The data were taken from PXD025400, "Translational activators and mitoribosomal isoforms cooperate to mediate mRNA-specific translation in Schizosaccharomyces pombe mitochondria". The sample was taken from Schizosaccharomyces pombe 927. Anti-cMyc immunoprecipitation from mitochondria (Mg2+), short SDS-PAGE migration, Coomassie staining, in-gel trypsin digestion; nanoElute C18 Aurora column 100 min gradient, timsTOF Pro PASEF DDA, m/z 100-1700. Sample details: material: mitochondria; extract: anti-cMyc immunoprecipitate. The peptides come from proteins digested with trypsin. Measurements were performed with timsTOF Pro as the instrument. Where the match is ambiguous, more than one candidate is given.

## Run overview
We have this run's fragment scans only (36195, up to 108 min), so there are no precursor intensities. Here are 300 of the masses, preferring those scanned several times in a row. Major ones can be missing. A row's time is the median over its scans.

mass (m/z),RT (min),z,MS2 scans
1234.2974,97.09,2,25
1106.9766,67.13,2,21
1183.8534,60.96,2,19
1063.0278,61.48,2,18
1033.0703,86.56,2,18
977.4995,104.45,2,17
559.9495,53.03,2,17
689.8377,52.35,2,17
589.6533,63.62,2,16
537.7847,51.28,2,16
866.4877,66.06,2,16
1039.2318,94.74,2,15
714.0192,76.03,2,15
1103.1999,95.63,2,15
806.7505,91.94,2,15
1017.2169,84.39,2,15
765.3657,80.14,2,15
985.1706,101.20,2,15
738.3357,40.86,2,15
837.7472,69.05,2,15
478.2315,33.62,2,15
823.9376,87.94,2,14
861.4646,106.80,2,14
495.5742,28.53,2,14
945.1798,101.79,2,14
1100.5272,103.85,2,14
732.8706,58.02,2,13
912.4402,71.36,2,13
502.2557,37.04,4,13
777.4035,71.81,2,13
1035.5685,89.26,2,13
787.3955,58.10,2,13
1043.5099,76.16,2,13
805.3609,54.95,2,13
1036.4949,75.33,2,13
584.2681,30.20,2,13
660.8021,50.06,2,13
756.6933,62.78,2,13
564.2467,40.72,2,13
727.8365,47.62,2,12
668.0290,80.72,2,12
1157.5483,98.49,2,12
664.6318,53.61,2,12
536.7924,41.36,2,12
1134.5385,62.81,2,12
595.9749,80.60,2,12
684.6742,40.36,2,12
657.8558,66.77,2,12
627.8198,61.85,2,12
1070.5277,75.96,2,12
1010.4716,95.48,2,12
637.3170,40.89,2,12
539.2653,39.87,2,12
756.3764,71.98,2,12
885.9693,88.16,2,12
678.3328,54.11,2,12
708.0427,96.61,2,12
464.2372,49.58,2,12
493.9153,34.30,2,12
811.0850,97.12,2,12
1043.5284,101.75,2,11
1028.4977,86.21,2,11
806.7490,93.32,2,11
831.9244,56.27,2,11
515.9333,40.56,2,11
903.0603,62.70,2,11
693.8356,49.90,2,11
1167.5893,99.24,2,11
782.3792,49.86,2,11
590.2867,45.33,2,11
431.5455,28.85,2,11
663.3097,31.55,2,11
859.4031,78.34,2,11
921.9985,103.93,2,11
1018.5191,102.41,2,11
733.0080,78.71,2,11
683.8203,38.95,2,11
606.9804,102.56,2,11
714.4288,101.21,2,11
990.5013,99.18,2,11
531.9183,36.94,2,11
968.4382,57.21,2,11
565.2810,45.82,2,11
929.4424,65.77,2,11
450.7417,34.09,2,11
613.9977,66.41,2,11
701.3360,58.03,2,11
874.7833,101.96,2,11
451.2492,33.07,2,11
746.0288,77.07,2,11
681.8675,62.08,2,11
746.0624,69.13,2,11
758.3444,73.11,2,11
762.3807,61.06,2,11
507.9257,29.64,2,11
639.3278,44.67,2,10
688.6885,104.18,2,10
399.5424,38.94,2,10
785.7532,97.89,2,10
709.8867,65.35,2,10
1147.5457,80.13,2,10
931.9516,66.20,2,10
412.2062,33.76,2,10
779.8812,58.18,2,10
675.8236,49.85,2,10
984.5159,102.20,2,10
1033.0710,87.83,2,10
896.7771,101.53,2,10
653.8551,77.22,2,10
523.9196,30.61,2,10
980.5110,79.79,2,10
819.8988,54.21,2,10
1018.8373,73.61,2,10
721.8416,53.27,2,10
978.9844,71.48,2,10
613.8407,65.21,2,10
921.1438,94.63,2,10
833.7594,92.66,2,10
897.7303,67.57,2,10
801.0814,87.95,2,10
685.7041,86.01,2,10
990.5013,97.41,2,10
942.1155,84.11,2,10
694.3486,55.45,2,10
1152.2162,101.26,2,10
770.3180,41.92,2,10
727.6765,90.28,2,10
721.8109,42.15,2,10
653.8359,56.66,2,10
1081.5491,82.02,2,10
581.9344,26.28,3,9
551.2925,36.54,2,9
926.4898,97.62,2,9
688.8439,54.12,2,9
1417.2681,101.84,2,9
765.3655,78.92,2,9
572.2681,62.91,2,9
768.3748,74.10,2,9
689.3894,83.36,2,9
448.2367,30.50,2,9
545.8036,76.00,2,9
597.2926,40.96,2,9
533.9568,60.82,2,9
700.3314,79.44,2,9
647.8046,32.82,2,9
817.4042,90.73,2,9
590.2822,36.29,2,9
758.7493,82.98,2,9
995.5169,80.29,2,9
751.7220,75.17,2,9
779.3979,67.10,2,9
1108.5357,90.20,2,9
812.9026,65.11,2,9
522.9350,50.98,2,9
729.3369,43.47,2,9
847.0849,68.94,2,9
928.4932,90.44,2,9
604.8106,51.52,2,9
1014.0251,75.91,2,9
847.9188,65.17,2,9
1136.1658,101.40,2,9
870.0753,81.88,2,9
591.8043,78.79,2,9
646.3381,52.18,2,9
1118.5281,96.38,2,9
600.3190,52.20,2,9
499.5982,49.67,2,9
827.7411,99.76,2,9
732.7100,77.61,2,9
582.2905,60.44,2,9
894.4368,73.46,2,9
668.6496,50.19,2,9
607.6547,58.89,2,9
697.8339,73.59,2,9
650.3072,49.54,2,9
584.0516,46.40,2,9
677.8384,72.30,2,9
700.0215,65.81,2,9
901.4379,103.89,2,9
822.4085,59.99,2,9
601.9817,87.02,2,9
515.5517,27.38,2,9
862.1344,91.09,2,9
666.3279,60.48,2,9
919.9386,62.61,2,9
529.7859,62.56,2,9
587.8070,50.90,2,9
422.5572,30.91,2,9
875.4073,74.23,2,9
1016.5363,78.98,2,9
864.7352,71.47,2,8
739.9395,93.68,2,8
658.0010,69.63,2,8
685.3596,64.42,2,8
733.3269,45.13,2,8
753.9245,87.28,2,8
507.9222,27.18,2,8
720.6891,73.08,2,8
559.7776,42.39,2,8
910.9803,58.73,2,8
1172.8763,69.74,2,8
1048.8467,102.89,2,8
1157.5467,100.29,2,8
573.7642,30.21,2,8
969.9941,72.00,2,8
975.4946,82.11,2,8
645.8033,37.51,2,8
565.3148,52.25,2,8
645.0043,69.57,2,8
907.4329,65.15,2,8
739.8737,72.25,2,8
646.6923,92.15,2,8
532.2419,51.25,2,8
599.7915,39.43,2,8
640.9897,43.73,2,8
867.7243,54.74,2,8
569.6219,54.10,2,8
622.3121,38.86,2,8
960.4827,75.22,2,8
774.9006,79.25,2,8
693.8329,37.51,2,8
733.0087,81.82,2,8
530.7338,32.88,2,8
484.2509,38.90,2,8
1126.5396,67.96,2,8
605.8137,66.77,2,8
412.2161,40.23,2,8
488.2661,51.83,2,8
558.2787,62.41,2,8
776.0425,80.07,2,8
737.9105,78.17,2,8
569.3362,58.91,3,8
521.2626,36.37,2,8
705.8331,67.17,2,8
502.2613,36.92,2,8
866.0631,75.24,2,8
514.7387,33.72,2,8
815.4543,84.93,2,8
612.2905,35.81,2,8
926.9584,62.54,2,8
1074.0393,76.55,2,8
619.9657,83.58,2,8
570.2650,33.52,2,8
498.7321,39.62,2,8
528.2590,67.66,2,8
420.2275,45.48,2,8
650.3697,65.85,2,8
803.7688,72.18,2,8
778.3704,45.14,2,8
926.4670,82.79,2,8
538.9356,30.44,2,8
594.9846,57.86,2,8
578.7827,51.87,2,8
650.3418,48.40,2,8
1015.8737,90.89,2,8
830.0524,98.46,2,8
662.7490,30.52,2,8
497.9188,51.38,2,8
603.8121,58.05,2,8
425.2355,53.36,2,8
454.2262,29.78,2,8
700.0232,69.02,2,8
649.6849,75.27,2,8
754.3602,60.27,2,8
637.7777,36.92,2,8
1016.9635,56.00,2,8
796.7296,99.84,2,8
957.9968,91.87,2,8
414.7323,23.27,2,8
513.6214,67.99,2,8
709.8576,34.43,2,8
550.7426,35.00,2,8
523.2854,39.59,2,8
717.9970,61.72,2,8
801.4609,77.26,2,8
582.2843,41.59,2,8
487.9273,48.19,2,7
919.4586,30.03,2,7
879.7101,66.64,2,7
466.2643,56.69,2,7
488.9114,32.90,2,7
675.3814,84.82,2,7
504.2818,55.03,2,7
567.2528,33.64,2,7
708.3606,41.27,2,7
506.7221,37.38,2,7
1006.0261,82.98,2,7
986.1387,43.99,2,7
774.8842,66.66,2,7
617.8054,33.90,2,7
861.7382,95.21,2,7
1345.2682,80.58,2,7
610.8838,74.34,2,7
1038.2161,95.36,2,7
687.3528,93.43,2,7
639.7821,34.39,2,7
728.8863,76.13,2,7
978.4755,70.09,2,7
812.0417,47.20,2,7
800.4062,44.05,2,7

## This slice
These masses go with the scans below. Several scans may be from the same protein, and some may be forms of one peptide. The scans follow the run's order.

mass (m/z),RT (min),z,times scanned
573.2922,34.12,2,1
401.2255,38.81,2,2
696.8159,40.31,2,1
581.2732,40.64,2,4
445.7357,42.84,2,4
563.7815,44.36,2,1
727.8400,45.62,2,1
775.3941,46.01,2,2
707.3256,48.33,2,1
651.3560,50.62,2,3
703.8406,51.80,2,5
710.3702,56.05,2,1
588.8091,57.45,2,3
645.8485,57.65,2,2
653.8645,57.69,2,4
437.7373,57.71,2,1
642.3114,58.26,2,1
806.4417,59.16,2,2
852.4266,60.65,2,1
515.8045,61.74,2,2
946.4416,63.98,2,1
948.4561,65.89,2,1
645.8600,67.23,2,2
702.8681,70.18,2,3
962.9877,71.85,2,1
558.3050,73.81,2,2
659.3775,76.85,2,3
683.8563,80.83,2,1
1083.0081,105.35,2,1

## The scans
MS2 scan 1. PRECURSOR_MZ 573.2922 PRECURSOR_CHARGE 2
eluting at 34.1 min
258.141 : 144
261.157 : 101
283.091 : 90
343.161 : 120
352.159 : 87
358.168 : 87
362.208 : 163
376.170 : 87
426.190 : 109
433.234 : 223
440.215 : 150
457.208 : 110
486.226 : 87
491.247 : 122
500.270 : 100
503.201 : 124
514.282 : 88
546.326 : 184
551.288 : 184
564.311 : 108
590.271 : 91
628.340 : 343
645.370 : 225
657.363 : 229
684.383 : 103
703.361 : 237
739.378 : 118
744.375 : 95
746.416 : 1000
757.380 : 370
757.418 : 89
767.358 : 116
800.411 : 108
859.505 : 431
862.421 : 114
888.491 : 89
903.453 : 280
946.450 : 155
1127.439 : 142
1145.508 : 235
Candidate: LEDNQLATNK (99%)
Source protein: Sporulation-specific protein 15 (spo15, Q10411)
Fragment annotation: 261.157 [y2+], 362.208 [y3+], 433.234 [y4+], 546.326 [y5+], 903.453 [y8+], 358.168 [b3+], 657.363 [y6-NH3+], 767.358 [b7-NH3+]

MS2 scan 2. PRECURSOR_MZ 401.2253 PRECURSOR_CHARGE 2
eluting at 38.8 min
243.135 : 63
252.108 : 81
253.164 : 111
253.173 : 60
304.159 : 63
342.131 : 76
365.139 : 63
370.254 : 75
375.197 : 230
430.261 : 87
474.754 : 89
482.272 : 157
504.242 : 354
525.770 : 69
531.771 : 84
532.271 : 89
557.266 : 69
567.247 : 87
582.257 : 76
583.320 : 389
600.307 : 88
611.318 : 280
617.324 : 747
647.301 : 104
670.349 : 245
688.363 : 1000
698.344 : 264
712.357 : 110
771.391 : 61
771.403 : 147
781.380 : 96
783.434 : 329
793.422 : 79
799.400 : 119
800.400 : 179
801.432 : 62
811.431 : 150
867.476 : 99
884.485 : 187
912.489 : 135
Candidate: IALEAER (99%)
Source protein: Vacuolar protein sorting-associated protein 1 (vps1, Q9URZ5)
Fragment annotation: 304.159 [y2+], 375.197 [y3+], 504.242 [y4+], 617.324 [y5+], 688.363 [y6+], 600.307 [y5-NH3+], 670.349 [y6-H2O+]

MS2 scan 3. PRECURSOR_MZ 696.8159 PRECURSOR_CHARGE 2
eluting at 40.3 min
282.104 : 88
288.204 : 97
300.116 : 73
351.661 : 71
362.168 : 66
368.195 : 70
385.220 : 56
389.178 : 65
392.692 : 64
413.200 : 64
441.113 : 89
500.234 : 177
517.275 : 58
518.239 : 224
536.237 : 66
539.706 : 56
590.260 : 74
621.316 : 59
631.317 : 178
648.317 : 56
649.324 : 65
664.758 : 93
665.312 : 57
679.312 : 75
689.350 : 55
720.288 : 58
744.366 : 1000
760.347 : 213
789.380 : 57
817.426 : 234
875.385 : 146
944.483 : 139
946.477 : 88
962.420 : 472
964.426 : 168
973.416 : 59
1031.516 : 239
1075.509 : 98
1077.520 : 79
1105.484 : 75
Candidate: ESTLSDENNDLR (99%)
Source protein: Sporulation-specific protein 15 (spo15, Q10411)
Fragment annotation: 288.204 [y2+], 517.275 [y4+], 631.317 [y5+], 875.385 [y7+], 962.420 [y8+], 1075.509 [y9+], 518.239 [b5+], 385.220 [y3-H2O+], 300.116 [b3-H2O+], 413.200 [b4-H2O+], 500.234 [b5-H2O+]
Likely interfering peptide: TLM(ox)SSIPEQSGAR (2+, m/z 696.85): 536.237 [b5+], 649.324 [b6+], 744.366 [y7+], 944.483 [y9+], 1031.516 [y10+]

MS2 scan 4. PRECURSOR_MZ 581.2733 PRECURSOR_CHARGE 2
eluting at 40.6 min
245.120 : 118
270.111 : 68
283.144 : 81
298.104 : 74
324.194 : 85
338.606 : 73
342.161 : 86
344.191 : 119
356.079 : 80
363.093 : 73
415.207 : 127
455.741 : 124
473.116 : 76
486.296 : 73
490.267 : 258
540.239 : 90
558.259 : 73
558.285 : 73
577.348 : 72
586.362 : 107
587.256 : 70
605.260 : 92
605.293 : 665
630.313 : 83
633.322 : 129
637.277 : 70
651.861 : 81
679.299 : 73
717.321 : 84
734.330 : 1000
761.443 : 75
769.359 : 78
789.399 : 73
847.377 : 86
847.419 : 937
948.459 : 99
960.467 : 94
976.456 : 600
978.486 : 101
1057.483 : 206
Candidate: NAELEDEVSR (99%)
Source protein: Sporulation-specific protein 15 (spo15, Q10411)
Fragment annotation: 490.267 [y4+], 605.293 [y5+], 734.330 [y6+], 847.419 [y7+], 976.456 [y8+], 245.120 [y2-NH3+], 344.191 [y3-NH3+], 415.207 [y7-H2O++], 298.104 [b3-NH3+], 540.239 [b5-NH3+]

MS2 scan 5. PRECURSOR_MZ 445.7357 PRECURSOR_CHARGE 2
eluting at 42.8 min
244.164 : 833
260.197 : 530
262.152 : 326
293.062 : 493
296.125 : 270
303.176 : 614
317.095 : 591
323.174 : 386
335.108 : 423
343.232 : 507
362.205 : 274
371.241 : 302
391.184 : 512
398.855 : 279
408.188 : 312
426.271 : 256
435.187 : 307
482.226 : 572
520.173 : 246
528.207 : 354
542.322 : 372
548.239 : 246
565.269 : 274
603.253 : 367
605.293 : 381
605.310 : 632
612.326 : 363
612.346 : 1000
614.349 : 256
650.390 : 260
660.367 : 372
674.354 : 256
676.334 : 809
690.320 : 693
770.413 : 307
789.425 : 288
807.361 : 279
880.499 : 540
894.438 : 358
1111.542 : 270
Candidate: TLADM(ox)VPK (99%)
Source protein: Vacuolar protein sorting-associated protein 1 (vps1, Q9URZ5)
Fragment annotation: 244.164 [y2+], 343.232 [y3+], 605.293 [y5+], 676.334 [y6+], 789.425 [y7+], 548.239 [b5+], 426.271 [y4-CH4SO+]

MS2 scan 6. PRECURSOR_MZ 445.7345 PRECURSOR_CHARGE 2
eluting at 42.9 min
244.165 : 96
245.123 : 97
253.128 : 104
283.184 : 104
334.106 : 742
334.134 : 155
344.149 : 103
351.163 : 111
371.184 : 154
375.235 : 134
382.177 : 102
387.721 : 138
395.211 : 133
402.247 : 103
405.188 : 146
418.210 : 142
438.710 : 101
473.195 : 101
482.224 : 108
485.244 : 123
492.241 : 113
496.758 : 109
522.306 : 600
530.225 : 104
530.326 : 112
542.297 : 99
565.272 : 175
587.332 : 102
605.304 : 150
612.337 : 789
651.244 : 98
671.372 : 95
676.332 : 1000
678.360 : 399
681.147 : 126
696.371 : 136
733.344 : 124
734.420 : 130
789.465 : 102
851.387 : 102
Same precursor as scan 5 and at about the same time. The peaks in common include scan 5's y2+, y5+ and y6+.
Candidate: TLADM(ox)VPK (99%)
Source protein: Vacuolar protein sorting-associated protein 1 (vps1, Q9URZ5)
Fragment annotation: 244.165 [y2+], 605.304 [y5+], 676.332 [y6+], 395.211 [y7++], 612.337 [y6-CH4SO+], 530.225 [b5-H2O+]

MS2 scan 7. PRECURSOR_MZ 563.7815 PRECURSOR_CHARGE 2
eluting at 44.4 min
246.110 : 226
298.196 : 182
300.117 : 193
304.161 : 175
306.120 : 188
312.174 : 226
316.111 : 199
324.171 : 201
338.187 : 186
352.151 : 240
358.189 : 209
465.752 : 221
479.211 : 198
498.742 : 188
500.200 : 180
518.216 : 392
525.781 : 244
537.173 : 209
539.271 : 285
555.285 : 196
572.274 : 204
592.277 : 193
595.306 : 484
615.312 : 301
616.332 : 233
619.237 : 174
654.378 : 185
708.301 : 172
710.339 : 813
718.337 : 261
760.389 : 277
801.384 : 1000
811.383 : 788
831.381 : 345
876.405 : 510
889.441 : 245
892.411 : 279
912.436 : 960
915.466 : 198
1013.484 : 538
Candidate: LTTTDAEFTK (99%)
Source protein: Sporulation-specific protein 15 (spo15, Q10411)
Fragment annotation: 595.306 [y5+], 710.339 [y6+], 811.383 [y7+], 912.436 [y8+], 1013.484 [y9+]

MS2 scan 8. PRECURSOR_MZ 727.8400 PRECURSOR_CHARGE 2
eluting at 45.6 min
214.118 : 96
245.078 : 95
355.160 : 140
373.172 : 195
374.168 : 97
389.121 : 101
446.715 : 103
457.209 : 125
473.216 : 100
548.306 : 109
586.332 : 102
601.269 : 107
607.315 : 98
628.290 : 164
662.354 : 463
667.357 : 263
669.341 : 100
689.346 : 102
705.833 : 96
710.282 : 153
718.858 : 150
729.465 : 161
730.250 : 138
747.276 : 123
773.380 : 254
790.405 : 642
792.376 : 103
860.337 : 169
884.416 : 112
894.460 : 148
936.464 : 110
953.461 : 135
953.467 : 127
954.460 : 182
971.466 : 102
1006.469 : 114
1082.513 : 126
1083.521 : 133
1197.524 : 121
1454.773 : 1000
Candidate: GSIDEYQNNLSSK (99%)
Source protein: Sporulation-specific protein 15 (spo15, Q10411)
Fragment annotation: 548.306 [y5+], 662.354 [y6+], 790.405 [y7+], 953.467 [y8+], 1082.513 [y9+], 1197.524 [y10+], 373.172 [b4+], 773.380 [y7-NH3+], 355.160 [b4-H2O+], 1083.521 [y9+ iso1]

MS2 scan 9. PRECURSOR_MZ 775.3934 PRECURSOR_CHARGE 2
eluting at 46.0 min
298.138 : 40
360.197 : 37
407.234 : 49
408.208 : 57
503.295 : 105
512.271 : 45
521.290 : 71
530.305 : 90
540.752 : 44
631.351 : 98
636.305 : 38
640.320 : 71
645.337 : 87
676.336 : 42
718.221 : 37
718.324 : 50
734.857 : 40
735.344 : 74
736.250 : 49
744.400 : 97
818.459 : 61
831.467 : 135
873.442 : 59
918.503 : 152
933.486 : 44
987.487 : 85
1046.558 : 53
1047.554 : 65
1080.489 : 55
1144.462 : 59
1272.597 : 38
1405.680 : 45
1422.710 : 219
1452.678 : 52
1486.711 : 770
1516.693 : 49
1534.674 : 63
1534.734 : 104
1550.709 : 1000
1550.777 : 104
Candidate: VSESTQSSLQSLQR (90%)
Source protein: Sporulation-specific protein 15 (spo15, Q10411)
Fragment annotation: 503.295 [y4+], 631.351 [y5+], 831.467 [y7+], 918.503 [y8+], 1046.558 [y9+], 407.234 [y7-H2O++], 298.138 [b3-H2O+], 1047.554 [y9+ iso1]

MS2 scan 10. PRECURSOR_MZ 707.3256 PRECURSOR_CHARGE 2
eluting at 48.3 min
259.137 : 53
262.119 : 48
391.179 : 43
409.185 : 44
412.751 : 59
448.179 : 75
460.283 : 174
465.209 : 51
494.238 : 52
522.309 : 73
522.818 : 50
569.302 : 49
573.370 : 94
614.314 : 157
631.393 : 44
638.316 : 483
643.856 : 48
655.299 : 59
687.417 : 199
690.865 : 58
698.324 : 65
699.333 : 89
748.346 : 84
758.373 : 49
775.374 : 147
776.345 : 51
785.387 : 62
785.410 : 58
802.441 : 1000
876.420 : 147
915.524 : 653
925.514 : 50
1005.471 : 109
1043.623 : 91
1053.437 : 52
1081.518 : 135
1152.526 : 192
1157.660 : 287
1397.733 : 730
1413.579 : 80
Candidate: NFFETHPSYGSK (90%)
Source protein: Vacuolar protein sorting-associated protein 1 (vps1, Q9URZ5)
Fragment annotation: 638.316 [y6+], 775.374 [y7+], 876.420 [y8+], 1005.471 [y9+], 1152.526 [y10+], 262.119 [b2+], 409.185 [b3+], 776.345 [b6+], 494.238 [y9-H2O++], 391.179 [b3-H2O+], 748.346 [a6+], 698.324 [precursor-H2O++], 465.209 [internal-ETHP]

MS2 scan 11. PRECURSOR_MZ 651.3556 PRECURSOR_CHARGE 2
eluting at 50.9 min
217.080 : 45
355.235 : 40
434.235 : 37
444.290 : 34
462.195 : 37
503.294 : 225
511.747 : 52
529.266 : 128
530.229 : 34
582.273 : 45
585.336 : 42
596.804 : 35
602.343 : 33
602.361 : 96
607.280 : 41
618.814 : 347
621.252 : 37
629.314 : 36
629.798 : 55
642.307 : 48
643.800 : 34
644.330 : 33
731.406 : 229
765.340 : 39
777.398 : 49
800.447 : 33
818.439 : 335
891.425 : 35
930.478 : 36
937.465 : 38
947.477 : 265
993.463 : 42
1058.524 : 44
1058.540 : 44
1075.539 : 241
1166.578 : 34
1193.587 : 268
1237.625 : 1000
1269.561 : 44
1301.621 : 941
Candidate: LLQESEVTVQR (99%)
Source protein: Vacuolar protein sorting-associated protein 1 (vps1, Q9URZ5)
Fragment annotation: 503.294 [y4+], 602.361 [y5+], 731.406 [y6+], 818.439 [y7+], 947.477 [y8+], 1075.539 [y9+], 355.235 [b3+], 585.336 [y5-NH3+], 529.266 [y9-H2O++]

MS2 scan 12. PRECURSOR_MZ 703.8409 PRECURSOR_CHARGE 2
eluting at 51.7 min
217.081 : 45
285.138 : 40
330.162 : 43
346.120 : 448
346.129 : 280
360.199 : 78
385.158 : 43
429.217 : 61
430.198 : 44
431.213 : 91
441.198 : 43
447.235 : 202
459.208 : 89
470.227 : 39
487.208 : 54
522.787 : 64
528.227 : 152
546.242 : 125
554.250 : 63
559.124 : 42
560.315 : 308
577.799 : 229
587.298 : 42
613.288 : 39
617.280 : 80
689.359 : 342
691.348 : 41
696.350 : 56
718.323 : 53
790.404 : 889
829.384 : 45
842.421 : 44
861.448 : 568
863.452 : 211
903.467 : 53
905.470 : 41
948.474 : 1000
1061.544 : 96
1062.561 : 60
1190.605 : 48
Candidate: SEELSATELSGGAR (99%)
Source protein: Vacuolar protein sorting-associated protein 1 (vps1, Q9URZ5)
Fragment annotation: 360.199 [y4+], 447.235 [y5+], 560.315 [y6+], 689.359 [y7+], 790.404 [y8+], 861.448 [y9+], 948.474 [y10+], 1061.544 [y11+], 1190.605 [y12+], 217.081 [b2+], 346.129 [b3+], 459.208 [b4+], 546.242 [b5+], 617.280 [b6+], 718.323 [b7+], 429.217 [y5-H2O+], 430.198 [y5-NH3+], 587.298 [y12-NH3++], 441.198 [b4-H2O+], 528.227 [b5-H2O+], 431.213 [a4+]

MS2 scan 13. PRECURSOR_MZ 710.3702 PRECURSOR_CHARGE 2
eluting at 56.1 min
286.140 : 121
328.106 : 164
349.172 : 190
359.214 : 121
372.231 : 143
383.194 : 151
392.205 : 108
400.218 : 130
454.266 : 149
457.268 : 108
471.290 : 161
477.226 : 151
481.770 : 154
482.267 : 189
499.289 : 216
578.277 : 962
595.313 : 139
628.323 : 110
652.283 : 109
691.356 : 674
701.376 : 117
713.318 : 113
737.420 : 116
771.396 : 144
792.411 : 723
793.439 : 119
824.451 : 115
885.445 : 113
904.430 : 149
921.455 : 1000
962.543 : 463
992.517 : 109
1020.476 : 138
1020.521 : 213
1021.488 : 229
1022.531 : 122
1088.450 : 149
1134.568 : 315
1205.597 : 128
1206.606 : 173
Candidate: LTANVETLTQDSK (99%)
Source protein: Sporulation-specific protein 15 (spo15, Q10411)
Fragment annotation: 349.172 [y3+], 477.226 [y4+], 578.277 [y5+], 691.356 [y6+], 792.411 [y7+], 921.455 [y8+], 1020.521 [y9+], 1134.568 [y10+], 1205.597 [y11+], 400.218 [b4+], 499.289 [b5+], 628.323 [b6+], 904.430 [y8-NH3+], 383.194 [b4-NH3+], 482.267 [b5-NH3+], 824.451 [b8-H2O+], 471.290 [a5+], 701.376 [precursor-H2O++], 1206.606 [y11+ iso1]

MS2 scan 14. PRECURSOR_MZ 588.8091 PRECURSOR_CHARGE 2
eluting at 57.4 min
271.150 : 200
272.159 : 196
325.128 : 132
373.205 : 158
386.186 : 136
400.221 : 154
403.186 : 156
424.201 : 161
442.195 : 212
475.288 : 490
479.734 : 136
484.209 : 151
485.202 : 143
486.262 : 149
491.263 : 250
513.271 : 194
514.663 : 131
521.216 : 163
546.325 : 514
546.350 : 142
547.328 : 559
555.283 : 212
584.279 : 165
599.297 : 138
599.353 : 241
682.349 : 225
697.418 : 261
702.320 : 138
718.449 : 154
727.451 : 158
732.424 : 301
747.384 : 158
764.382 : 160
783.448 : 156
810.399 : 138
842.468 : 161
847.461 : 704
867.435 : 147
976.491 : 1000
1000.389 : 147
Candidate: SLEDSVASLQK (99%)
Source protein: Sporulation-specific protein 15 (spo15, Q10411)
Fragment annotation: 475.288 [y4+], 546.325 [y5+], 732.424 [y7+], 847.461 [y8+], 976.491 [y9+], 272.159 [internal-ASL], 400.221 [internal-ASLQ]

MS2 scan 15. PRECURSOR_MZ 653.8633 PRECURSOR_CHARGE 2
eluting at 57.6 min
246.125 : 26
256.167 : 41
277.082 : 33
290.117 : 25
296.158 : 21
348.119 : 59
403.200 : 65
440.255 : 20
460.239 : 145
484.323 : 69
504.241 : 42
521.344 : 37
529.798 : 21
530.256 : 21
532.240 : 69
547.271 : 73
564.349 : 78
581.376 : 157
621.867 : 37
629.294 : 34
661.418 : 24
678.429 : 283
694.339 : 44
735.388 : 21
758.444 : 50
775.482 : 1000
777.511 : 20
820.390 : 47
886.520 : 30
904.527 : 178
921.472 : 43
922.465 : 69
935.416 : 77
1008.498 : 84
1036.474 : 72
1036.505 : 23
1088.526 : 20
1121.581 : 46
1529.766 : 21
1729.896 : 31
Candidate: LAAM(ox)EPPPPVLR (99%)
Source protein: Vacuolar protein sorting-associated protein 1 (vps1, Q9URZ5)
Fragment annotation: 484.323 [y4+], 581.376 [y5+], 678.429 [y6+], 775.482 [y7+], 904.527 [y8+], 256.167 [b3+], 403.200 [b4+], 532.240 [b5+], 629.294 [b6+], 564.349 [y5-NH3+], 886.520 [y8-H2O+], 621.867 [precursor-CH4SO++], 290.117 [internal-AAM(ox)]
Likely interfering peptide: GQISGGIFSPSEK (2+, m/z 653.83): 460.239 [y4+], 547.271 [y5+], 694.339 [y6+], 921.472 [y9+], 1008.498 [y10+], 1121.581 [y11+]

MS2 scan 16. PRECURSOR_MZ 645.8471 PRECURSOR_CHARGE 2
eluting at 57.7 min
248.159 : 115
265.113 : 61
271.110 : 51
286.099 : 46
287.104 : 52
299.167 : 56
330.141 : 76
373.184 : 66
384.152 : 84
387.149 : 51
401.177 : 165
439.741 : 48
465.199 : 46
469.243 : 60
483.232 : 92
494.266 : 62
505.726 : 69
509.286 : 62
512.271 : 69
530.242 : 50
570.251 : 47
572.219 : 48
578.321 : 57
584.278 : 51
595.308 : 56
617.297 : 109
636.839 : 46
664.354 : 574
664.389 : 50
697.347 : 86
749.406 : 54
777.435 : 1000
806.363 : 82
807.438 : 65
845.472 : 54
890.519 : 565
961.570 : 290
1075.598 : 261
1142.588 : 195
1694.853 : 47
Candidate: NTNAILSSELTK (99%)
Source protein: Sporulation-specific protein 15 (spo15, Q10411)
Fragment annotation: 248.159 [y2+], 664.354 [y6+], 777.435 [y7+], 890.519 [y8+], 961.570 [y9+], 1075.598 [y10+], 330.141 [b3+], 401.177 [b4+], 384.152 [b4-NH3+], 697.347 [b7-NH3+], 373.184 [a4+], 636.839 [precursor-H2O++]

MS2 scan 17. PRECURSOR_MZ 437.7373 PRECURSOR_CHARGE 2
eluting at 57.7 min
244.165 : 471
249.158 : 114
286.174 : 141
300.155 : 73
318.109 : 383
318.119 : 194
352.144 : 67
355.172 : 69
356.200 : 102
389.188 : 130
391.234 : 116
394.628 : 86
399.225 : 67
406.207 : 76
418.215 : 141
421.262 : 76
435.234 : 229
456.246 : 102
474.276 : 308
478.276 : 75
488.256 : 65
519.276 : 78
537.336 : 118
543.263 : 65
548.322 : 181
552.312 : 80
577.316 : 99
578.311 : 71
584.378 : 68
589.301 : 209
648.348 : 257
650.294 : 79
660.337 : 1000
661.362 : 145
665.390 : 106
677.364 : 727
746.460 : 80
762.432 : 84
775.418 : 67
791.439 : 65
Against scan 6, this peptide measures about 15.99 Da lighter. Shared peaks include scan 6's y2+. Moved by the same mass: scan 6's y5+ to 589.301, y6+ to 660.337.
Candidate: TLADMVPK (99%)
Source protein: Vacuolar protein sorting-associated protein 1 (vps1, Q9URZ5)
Fragment annotation: 244.165 [y2+], 474.276 [y4+], 589.301 [y5+], 660.337 [y6+], 286.174 [b3+], 300.155 [internal-LAD], 318.109 [internal-ADM]

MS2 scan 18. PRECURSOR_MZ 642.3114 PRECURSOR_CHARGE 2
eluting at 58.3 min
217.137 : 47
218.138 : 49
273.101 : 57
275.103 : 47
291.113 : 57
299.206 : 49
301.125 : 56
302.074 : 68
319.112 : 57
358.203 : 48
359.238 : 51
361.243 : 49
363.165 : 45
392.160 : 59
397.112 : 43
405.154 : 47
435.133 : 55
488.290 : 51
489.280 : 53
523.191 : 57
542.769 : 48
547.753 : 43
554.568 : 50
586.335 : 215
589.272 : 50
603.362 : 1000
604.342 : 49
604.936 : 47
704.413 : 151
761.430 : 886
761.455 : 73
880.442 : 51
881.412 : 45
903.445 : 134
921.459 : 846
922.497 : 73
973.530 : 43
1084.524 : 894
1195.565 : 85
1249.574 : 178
Candidate: AQYC(cam)GTPFLAR (99%)
Source protein: Vacuolar protein sorting-associated protein 1 (vps1, Q9URZ5)
Fragment annotation: 359.238 [y3+], 603.362 [y5+], 704.413 [y6+], 761.430 [y7+], 921.459 [y8+], 1084.524 [y9+], 542.769 [y9++], 363.165 [b3+], 523.191 [b4+], 489.280 [y4-NH3+], 586.335 [y5-NH3+], 903.445 [y8-H2O+], 1195.565 [y10-NH3+]

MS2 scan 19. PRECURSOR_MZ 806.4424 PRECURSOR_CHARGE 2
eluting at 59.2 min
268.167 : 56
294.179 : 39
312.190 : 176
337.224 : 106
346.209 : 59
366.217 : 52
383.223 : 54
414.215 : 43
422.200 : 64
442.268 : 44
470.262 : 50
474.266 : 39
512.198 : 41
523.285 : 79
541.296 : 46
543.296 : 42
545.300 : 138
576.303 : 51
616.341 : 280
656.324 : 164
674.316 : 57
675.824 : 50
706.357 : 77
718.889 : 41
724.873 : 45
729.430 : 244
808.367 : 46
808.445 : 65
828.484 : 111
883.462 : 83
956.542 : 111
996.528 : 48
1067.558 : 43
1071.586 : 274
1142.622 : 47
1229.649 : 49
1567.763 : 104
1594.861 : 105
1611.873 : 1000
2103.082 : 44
Candidate: PLTASADQVLAAQQAK (90%)
Fragment annotation: 346.209 [y3+], 474.266 [y4+], 545.300 [y5+], 616.341 [y6+], 729.430 [y7+], 828.484 [y8+], 956.542 [y9+], 1071.586 [y10+], 1142.622 [y11+], 1229.649 [y12+], 312.190 [b3+], 383.223 [b4+], 470.262 [b5+], 541.296 [b6+], 656.324 [b7+], 883.462 [b9+], 996.528 [b10+], 1067.558 [b11+], 294.179 [b3-H2O+], 523.285 [b6-H2O+], 442.268 [a5+], 1611.873 [precursor+]

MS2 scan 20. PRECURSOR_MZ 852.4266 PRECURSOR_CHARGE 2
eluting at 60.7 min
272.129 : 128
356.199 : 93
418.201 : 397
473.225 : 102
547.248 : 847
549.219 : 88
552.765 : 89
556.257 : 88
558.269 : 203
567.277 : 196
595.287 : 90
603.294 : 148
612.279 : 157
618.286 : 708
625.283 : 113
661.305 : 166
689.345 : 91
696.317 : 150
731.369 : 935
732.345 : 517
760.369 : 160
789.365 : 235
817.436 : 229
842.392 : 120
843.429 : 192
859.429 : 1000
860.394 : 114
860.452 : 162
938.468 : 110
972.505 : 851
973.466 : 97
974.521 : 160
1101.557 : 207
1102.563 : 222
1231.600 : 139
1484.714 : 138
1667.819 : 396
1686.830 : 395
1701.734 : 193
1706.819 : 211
Candidate: LASTTEELQLAENER (99%)
Source protein: Sporulation-specific protein 15 (spo15, Q10411)
Fragment annotation: 418.201 [y3+], 547.248 [y4+], 618.286 [y5+], 731.369 [y6+], 859.429 [y7+], 972.505 [y8+], 1101.557 [y9+], 760.369 [y13++], 603.294 [b6+], 732.345 [b7+], 973.466 [b9+], 842.392 [y7-NH3+], 843.429 [precursor-H2O++], 473.225 [internal-TEEL], 1102.563 [y9+ iso1]

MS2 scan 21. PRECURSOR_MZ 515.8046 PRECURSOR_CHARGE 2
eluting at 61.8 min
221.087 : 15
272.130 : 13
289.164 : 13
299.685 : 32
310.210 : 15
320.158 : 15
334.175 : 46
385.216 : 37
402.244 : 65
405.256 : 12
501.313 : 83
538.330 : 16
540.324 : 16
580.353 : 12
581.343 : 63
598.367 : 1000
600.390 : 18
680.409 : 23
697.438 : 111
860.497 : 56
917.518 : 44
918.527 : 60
Candidate: LGYVPVINR (99%)
Source protein: Vacuolar protein sorting-associated protein 1 (vps1, Q9URZ5)
Fragment annotation: 289.164 [y2+], 402.244 [y3+], 501.313 [y4+], 598.367 [y5+], 299.685 [y5++], 697.438 [y6+], 860.497 [y7+], 917.518 [y8+], 334.175 [b3+], 272.130 [y2-NH3+], 385.216 [y3-NH3+], 581.343 [y5-NH3+], 680.409 [y6-NH3+], 310.210 [internal-PVI], 320.158 [internal-GYV]

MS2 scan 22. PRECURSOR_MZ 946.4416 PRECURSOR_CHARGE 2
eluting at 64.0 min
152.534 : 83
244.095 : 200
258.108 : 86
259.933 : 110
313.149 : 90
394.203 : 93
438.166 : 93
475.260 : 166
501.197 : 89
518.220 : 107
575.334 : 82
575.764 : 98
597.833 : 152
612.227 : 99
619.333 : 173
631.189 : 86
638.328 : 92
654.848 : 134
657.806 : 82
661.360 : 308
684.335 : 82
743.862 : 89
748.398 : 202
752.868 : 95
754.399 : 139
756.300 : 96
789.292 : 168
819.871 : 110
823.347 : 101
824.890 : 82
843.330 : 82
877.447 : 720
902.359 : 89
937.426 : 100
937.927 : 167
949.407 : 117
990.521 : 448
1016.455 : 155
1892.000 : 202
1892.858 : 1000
Candidate: NEQEQC(cam)LIESSVNSVR (99%)
Source protein: Actin-related protein 2/3 complex subunit 4 (arc4, Q92352)
Fragment annotation: 475.260 [y4+], 661.360 [y6+], 748.398 [y7+], 877.447 [y8+], 990.521 [y9+], 824.890 [y14++], 244.095 [b2+], 501.197 [b4+], 789.292 [b6+], 902.359 [b7+], 612.227 [b5-NH3+], 937.426 [precursor-H2O++], 937.927 [precursor-NH3++], 258.108 [internal-EQ]

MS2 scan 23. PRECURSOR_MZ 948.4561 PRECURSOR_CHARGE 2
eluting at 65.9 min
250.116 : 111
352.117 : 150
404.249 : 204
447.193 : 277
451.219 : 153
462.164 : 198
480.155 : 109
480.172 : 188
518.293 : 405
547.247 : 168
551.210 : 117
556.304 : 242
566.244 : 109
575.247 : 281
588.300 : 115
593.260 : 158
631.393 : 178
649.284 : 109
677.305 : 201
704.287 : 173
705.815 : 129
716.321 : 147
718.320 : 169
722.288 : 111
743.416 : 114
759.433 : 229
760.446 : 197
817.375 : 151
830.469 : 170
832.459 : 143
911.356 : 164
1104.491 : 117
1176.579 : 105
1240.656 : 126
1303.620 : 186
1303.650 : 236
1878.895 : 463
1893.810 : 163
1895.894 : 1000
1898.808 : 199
Candidate: NYDSLEQESAQLNSGLK (90%)
Source protein: Sporulation-specific protein 15 (spo15, Q10411)
Fragment annotation: 404.249 [y4+], 518.293 [y5+], 759.433 [y7+], 830.469 [y8+], 1303.650 [y12+], 480.172 [b4+], 593.260 [b5+], 722.288 [b6+], 462.164 [b4-H2O+], 575.247 [b5-H2O+], 704.287 [b6-H2O+], 250.116 [a2+], 1895.894 [precursor+]

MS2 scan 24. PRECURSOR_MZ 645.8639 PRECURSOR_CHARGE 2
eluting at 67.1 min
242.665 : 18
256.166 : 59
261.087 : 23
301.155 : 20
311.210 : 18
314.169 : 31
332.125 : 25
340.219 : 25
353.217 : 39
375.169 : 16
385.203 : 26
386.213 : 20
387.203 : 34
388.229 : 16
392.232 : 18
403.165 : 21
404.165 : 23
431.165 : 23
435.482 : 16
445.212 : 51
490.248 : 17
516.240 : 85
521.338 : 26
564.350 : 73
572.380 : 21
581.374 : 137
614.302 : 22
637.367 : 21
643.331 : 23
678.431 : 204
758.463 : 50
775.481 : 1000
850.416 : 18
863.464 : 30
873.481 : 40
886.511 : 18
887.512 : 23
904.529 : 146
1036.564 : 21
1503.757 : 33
Against scan 15, the neutral mass is about 16.00 Da lighter. Recurring here: scan 15's b3+, y5+, y6+, y7+ and y8+. Shifted by that mass: that scan's b4+ to 387.203, b5+ to 516.240.
Candidate: LAAMEPPPPVLR (90%)
Source protein: Vacuolar protein sorting-associated protein 1 (vps1, Q9URZ5)
Fragment annotation: 581.374 [y5+], 678.431 [y6+], 775.481 [y7+], 904.529 [y8+], 256.166 [b3+], 387.203 [b4+], 516.240 [b5+], 564.350 [y5-NH3+], 758.463 [y7-NH3+], 886.511 [y8-H2O+], 887.512 [y8-NH3+], 332.125 [internal-AME], 403.165 [internal-AAME]

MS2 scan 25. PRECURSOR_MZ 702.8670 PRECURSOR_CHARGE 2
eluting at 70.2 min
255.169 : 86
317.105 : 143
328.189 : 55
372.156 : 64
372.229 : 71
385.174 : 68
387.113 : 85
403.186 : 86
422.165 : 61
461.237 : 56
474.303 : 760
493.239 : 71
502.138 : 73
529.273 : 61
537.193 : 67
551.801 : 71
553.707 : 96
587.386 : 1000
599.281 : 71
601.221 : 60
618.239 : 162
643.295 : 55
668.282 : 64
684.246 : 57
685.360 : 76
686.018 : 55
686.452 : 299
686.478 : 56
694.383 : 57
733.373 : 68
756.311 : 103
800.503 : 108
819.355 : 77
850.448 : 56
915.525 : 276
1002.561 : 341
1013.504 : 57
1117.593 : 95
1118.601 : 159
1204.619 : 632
Candidate: SLSDSDNVISVIR (99%)
Source protein: Sporulation-specific protein 15 (spo15, Q10411)
Fragment annotation: 474.303 [y4+], 587.386 [y5+], 686.452 [y6+], 800.503 [y7+], 915.525 [y8+], 1002.561 [y9+], 1117.593 [y10+], 1204.619 [y11+], 403.186 [b4+], 385.174 [b4-H2O+]

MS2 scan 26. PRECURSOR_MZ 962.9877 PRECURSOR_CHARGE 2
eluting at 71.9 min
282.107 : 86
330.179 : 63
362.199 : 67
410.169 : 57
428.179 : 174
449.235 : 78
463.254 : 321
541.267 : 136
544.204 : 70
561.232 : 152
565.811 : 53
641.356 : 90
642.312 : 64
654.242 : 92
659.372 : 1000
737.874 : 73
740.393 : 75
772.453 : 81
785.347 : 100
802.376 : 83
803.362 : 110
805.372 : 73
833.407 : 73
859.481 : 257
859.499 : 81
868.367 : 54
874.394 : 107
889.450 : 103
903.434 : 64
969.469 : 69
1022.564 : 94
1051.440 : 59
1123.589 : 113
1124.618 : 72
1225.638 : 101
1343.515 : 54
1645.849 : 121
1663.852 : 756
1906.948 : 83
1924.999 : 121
Candidate: FNPDSQITYSIPVTNTK (99%)
Source protein: Sporulation-specific protein 15 (spo15, Q10411)
Fragment annotation: 362.199 [y3+], 463.254 [y4+], 659.372 [y6+], 772.453 [y7+], 859.481 [y8+], 1022.564 [y9+], 1123.589 [y10+], 1663.852 [y15+], 889.450 [y16++], 561.232 [b5+], 802.376 [b7+], 903.434 [b8+], 641.356 [y6-H2O+], 1645.849 [y15-H2O+], 544.204 [b5-NH3+], 785.347 [b7-NH3+], 428.179 [internal-PDSQ], 642.312 [internal-PDSQIT]

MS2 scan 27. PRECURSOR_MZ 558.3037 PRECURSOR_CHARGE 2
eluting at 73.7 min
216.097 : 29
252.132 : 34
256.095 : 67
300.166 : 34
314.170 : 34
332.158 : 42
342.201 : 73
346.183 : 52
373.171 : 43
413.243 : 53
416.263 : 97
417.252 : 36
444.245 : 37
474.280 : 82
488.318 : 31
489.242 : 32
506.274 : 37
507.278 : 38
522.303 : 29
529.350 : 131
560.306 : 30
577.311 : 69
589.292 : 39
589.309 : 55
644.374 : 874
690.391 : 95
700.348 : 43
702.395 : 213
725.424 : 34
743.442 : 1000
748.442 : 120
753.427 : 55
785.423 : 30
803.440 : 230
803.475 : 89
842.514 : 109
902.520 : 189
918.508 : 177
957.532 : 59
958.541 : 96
Candidate: GTDVVDILAGR (99%)
Source protein: Vacuolar protein sorting-associated protein 1 (vps1, Q9URZ5)
Fragment annotation: 416.263 [y4+], 529.350 [y5+], 644.374 [y6+], 743.442 [y7+], 842.514 [y8+], 957.532 [y9+], 373.171 [b4+], 700.348 [b7+], 725.424 [y7-H2O+], 413.243 [y8-NH3++], 256.095 [b3-H2O+], 314.170 [internal-DVV], 342.201 [internal-DIL]
Likely interfering peptide: TNVTLDWIR (2+, m/z 559.30): 216.097 [b2+], 474.280 [y3+], 589.309 [y4+], 702.395 [y5+], 803.440 [y6+]

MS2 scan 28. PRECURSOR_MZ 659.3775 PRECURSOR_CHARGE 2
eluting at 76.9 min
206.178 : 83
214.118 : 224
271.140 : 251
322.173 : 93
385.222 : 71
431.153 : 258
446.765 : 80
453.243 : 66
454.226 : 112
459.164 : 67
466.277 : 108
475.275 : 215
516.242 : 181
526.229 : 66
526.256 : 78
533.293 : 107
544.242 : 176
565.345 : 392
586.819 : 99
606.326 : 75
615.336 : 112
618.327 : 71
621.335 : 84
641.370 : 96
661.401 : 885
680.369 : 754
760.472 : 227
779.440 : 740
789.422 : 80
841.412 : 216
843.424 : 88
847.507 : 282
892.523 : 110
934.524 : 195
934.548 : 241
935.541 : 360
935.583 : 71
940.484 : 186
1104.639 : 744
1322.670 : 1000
Candidate: NVGISSVPIYLR (99%)
Source protein: Vacuolar protein sorting-associated protein 1 (vps1, Q9URZ5)
Fragment annotation: 661.401 [y5+], 760.472 [y6+], 847.507 [y7+], 934.524 [y8+], 1104.639 [y10+], 214.118 [b2+], 271.140 [b3+], 453.243 [b5-H2O+], 454.226 [b5-NH3+]

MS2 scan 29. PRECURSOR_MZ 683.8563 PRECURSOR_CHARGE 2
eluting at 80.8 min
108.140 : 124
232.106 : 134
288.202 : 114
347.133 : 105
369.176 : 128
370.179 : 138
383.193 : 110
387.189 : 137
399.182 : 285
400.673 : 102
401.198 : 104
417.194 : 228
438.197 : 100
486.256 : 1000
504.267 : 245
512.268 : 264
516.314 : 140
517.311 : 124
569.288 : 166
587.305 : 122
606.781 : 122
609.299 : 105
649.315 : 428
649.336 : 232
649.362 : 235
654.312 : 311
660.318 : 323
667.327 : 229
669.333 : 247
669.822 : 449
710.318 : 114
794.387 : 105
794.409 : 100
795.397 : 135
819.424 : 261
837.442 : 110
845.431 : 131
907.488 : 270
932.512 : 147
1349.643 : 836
Candidate: C(cam)VSLIYDELVR (70%)
Source protein: Vacuolar protein sorting-associated protein 1 (vps1, Q9URZ5), if the peptide is right
Fragment annotation: 516.314 [y4+], 794.409 [y6+], 907.488 [y7+], 347.133 [b3+]

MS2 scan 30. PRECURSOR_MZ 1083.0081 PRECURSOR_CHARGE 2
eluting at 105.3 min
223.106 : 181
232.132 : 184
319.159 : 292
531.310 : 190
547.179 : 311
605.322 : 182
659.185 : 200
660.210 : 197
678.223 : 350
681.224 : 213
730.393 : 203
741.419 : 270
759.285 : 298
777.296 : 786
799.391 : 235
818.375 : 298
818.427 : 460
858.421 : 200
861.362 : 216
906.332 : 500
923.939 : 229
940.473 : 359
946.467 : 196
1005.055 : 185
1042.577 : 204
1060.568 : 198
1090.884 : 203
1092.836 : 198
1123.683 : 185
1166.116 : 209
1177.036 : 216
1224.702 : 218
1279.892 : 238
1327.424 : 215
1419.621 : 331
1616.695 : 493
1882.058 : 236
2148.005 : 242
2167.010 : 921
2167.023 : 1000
Candidate: EC(cam)EQMVESLLQASEIVSNV (99%)
Source protein: Vacuolar protein sorting-associated protein 1 (vps1, Q9URZ5)
Fragment annotation: 232.132 [y2+], 319.159 [y3+], 531.310 [y5+], 818.427 [y8+], 946.467 [y9+], 547.179 [b4+], 678.223 [b5+], 777.296 [b6+], 906.332 [b7+], 660.210 [b5-H2O+], 759.285 [b6-H2O+], 1616.695 [b14-H2O+]

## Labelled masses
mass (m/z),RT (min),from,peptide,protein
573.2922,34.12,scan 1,LEDNQLATNK,spo15
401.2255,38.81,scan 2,IALEAER,vps1
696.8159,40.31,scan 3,ESTLSDENNDLR,spo15
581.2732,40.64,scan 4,NAELEDEVSR,spo15
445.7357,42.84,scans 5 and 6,TLADM(ox)VPK,vps1
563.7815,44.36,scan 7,LTTTDAEFTK,spo15
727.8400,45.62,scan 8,GSIDEYQNNLSSK,spo15
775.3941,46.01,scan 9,VSESTQSSLQSLQR,spo15
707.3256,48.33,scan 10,NFFETHPSYGSK,vps1
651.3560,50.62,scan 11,LLQESEVTVQR,vps1
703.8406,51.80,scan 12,SEELSATELSGGAR,vps1
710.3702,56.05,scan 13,LTANVETLTQDSK,spo15
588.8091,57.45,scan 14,SLEDSVASLQK,spo15
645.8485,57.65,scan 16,NTNAILSSELTK,spo15
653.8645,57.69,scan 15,LAAM(ox)EPPPPVLR,vps1
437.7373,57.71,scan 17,TLADMVPK,vps1
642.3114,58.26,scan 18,AQYC(cam)GTPFLAR,vps1
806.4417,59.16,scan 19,PLTASADQVLAAQQAK,-
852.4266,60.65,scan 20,LASTTEELQLAENER,spo15
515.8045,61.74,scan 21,LGYVPVINR,vps1
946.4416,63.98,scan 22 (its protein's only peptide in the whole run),NEQEQC(cam)LIESSVNSVR,arc4 (rests on one peptide)
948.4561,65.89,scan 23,NYDSLEQESAQLNSGLK,spo15
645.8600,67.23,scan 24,LAAMEPPPPVLR,vps1
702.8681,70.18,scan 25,SLSDSDNVISVIR,spo15
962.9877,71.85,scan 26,FNPDSQITYSIPVTNTK,spo15
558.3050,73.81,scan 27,GTDVVDILAGR,vps1
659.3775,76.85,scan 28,NVGISSVPIYLR,vps1
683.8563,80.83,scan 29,C(cam)VSLIYDELVR (uncertain),"vps1, if the peptide is right"
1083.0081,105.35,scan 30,EC(cam)EQMVESLLQASEIVSNV,vps1

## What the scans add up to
- Scans 1, 3, 4, 7, 8, 9, 13, 14, 16, 20, 23, 25 and 26: 13 peptides of Sporulation-specific protein 15 (spo15, Q10411). These scans cover residues 406-418, 505-518, 653-664, 745-756, 764-776, 893-909, 1187-1199, 1311-1320, 1385-1394, 1603-1617, 1650-1660, 1683-1692 and 1904-1920 of its 1957 residues.
- Scans 2, 5, 6, 10, 11, 12, 15, 17, 18, 21, 24, 27, 28 and 30: 11 peptides of Vacuolar protein sorting-associated protein 1 (vps1, Q9URZ5). These scans cover residues 129-140, 230-240, 246-254, 267-296, 362-375, 568-579, 609-616, 647-657 and 660-678 of its 678 residues. Scan 29 may belong here too.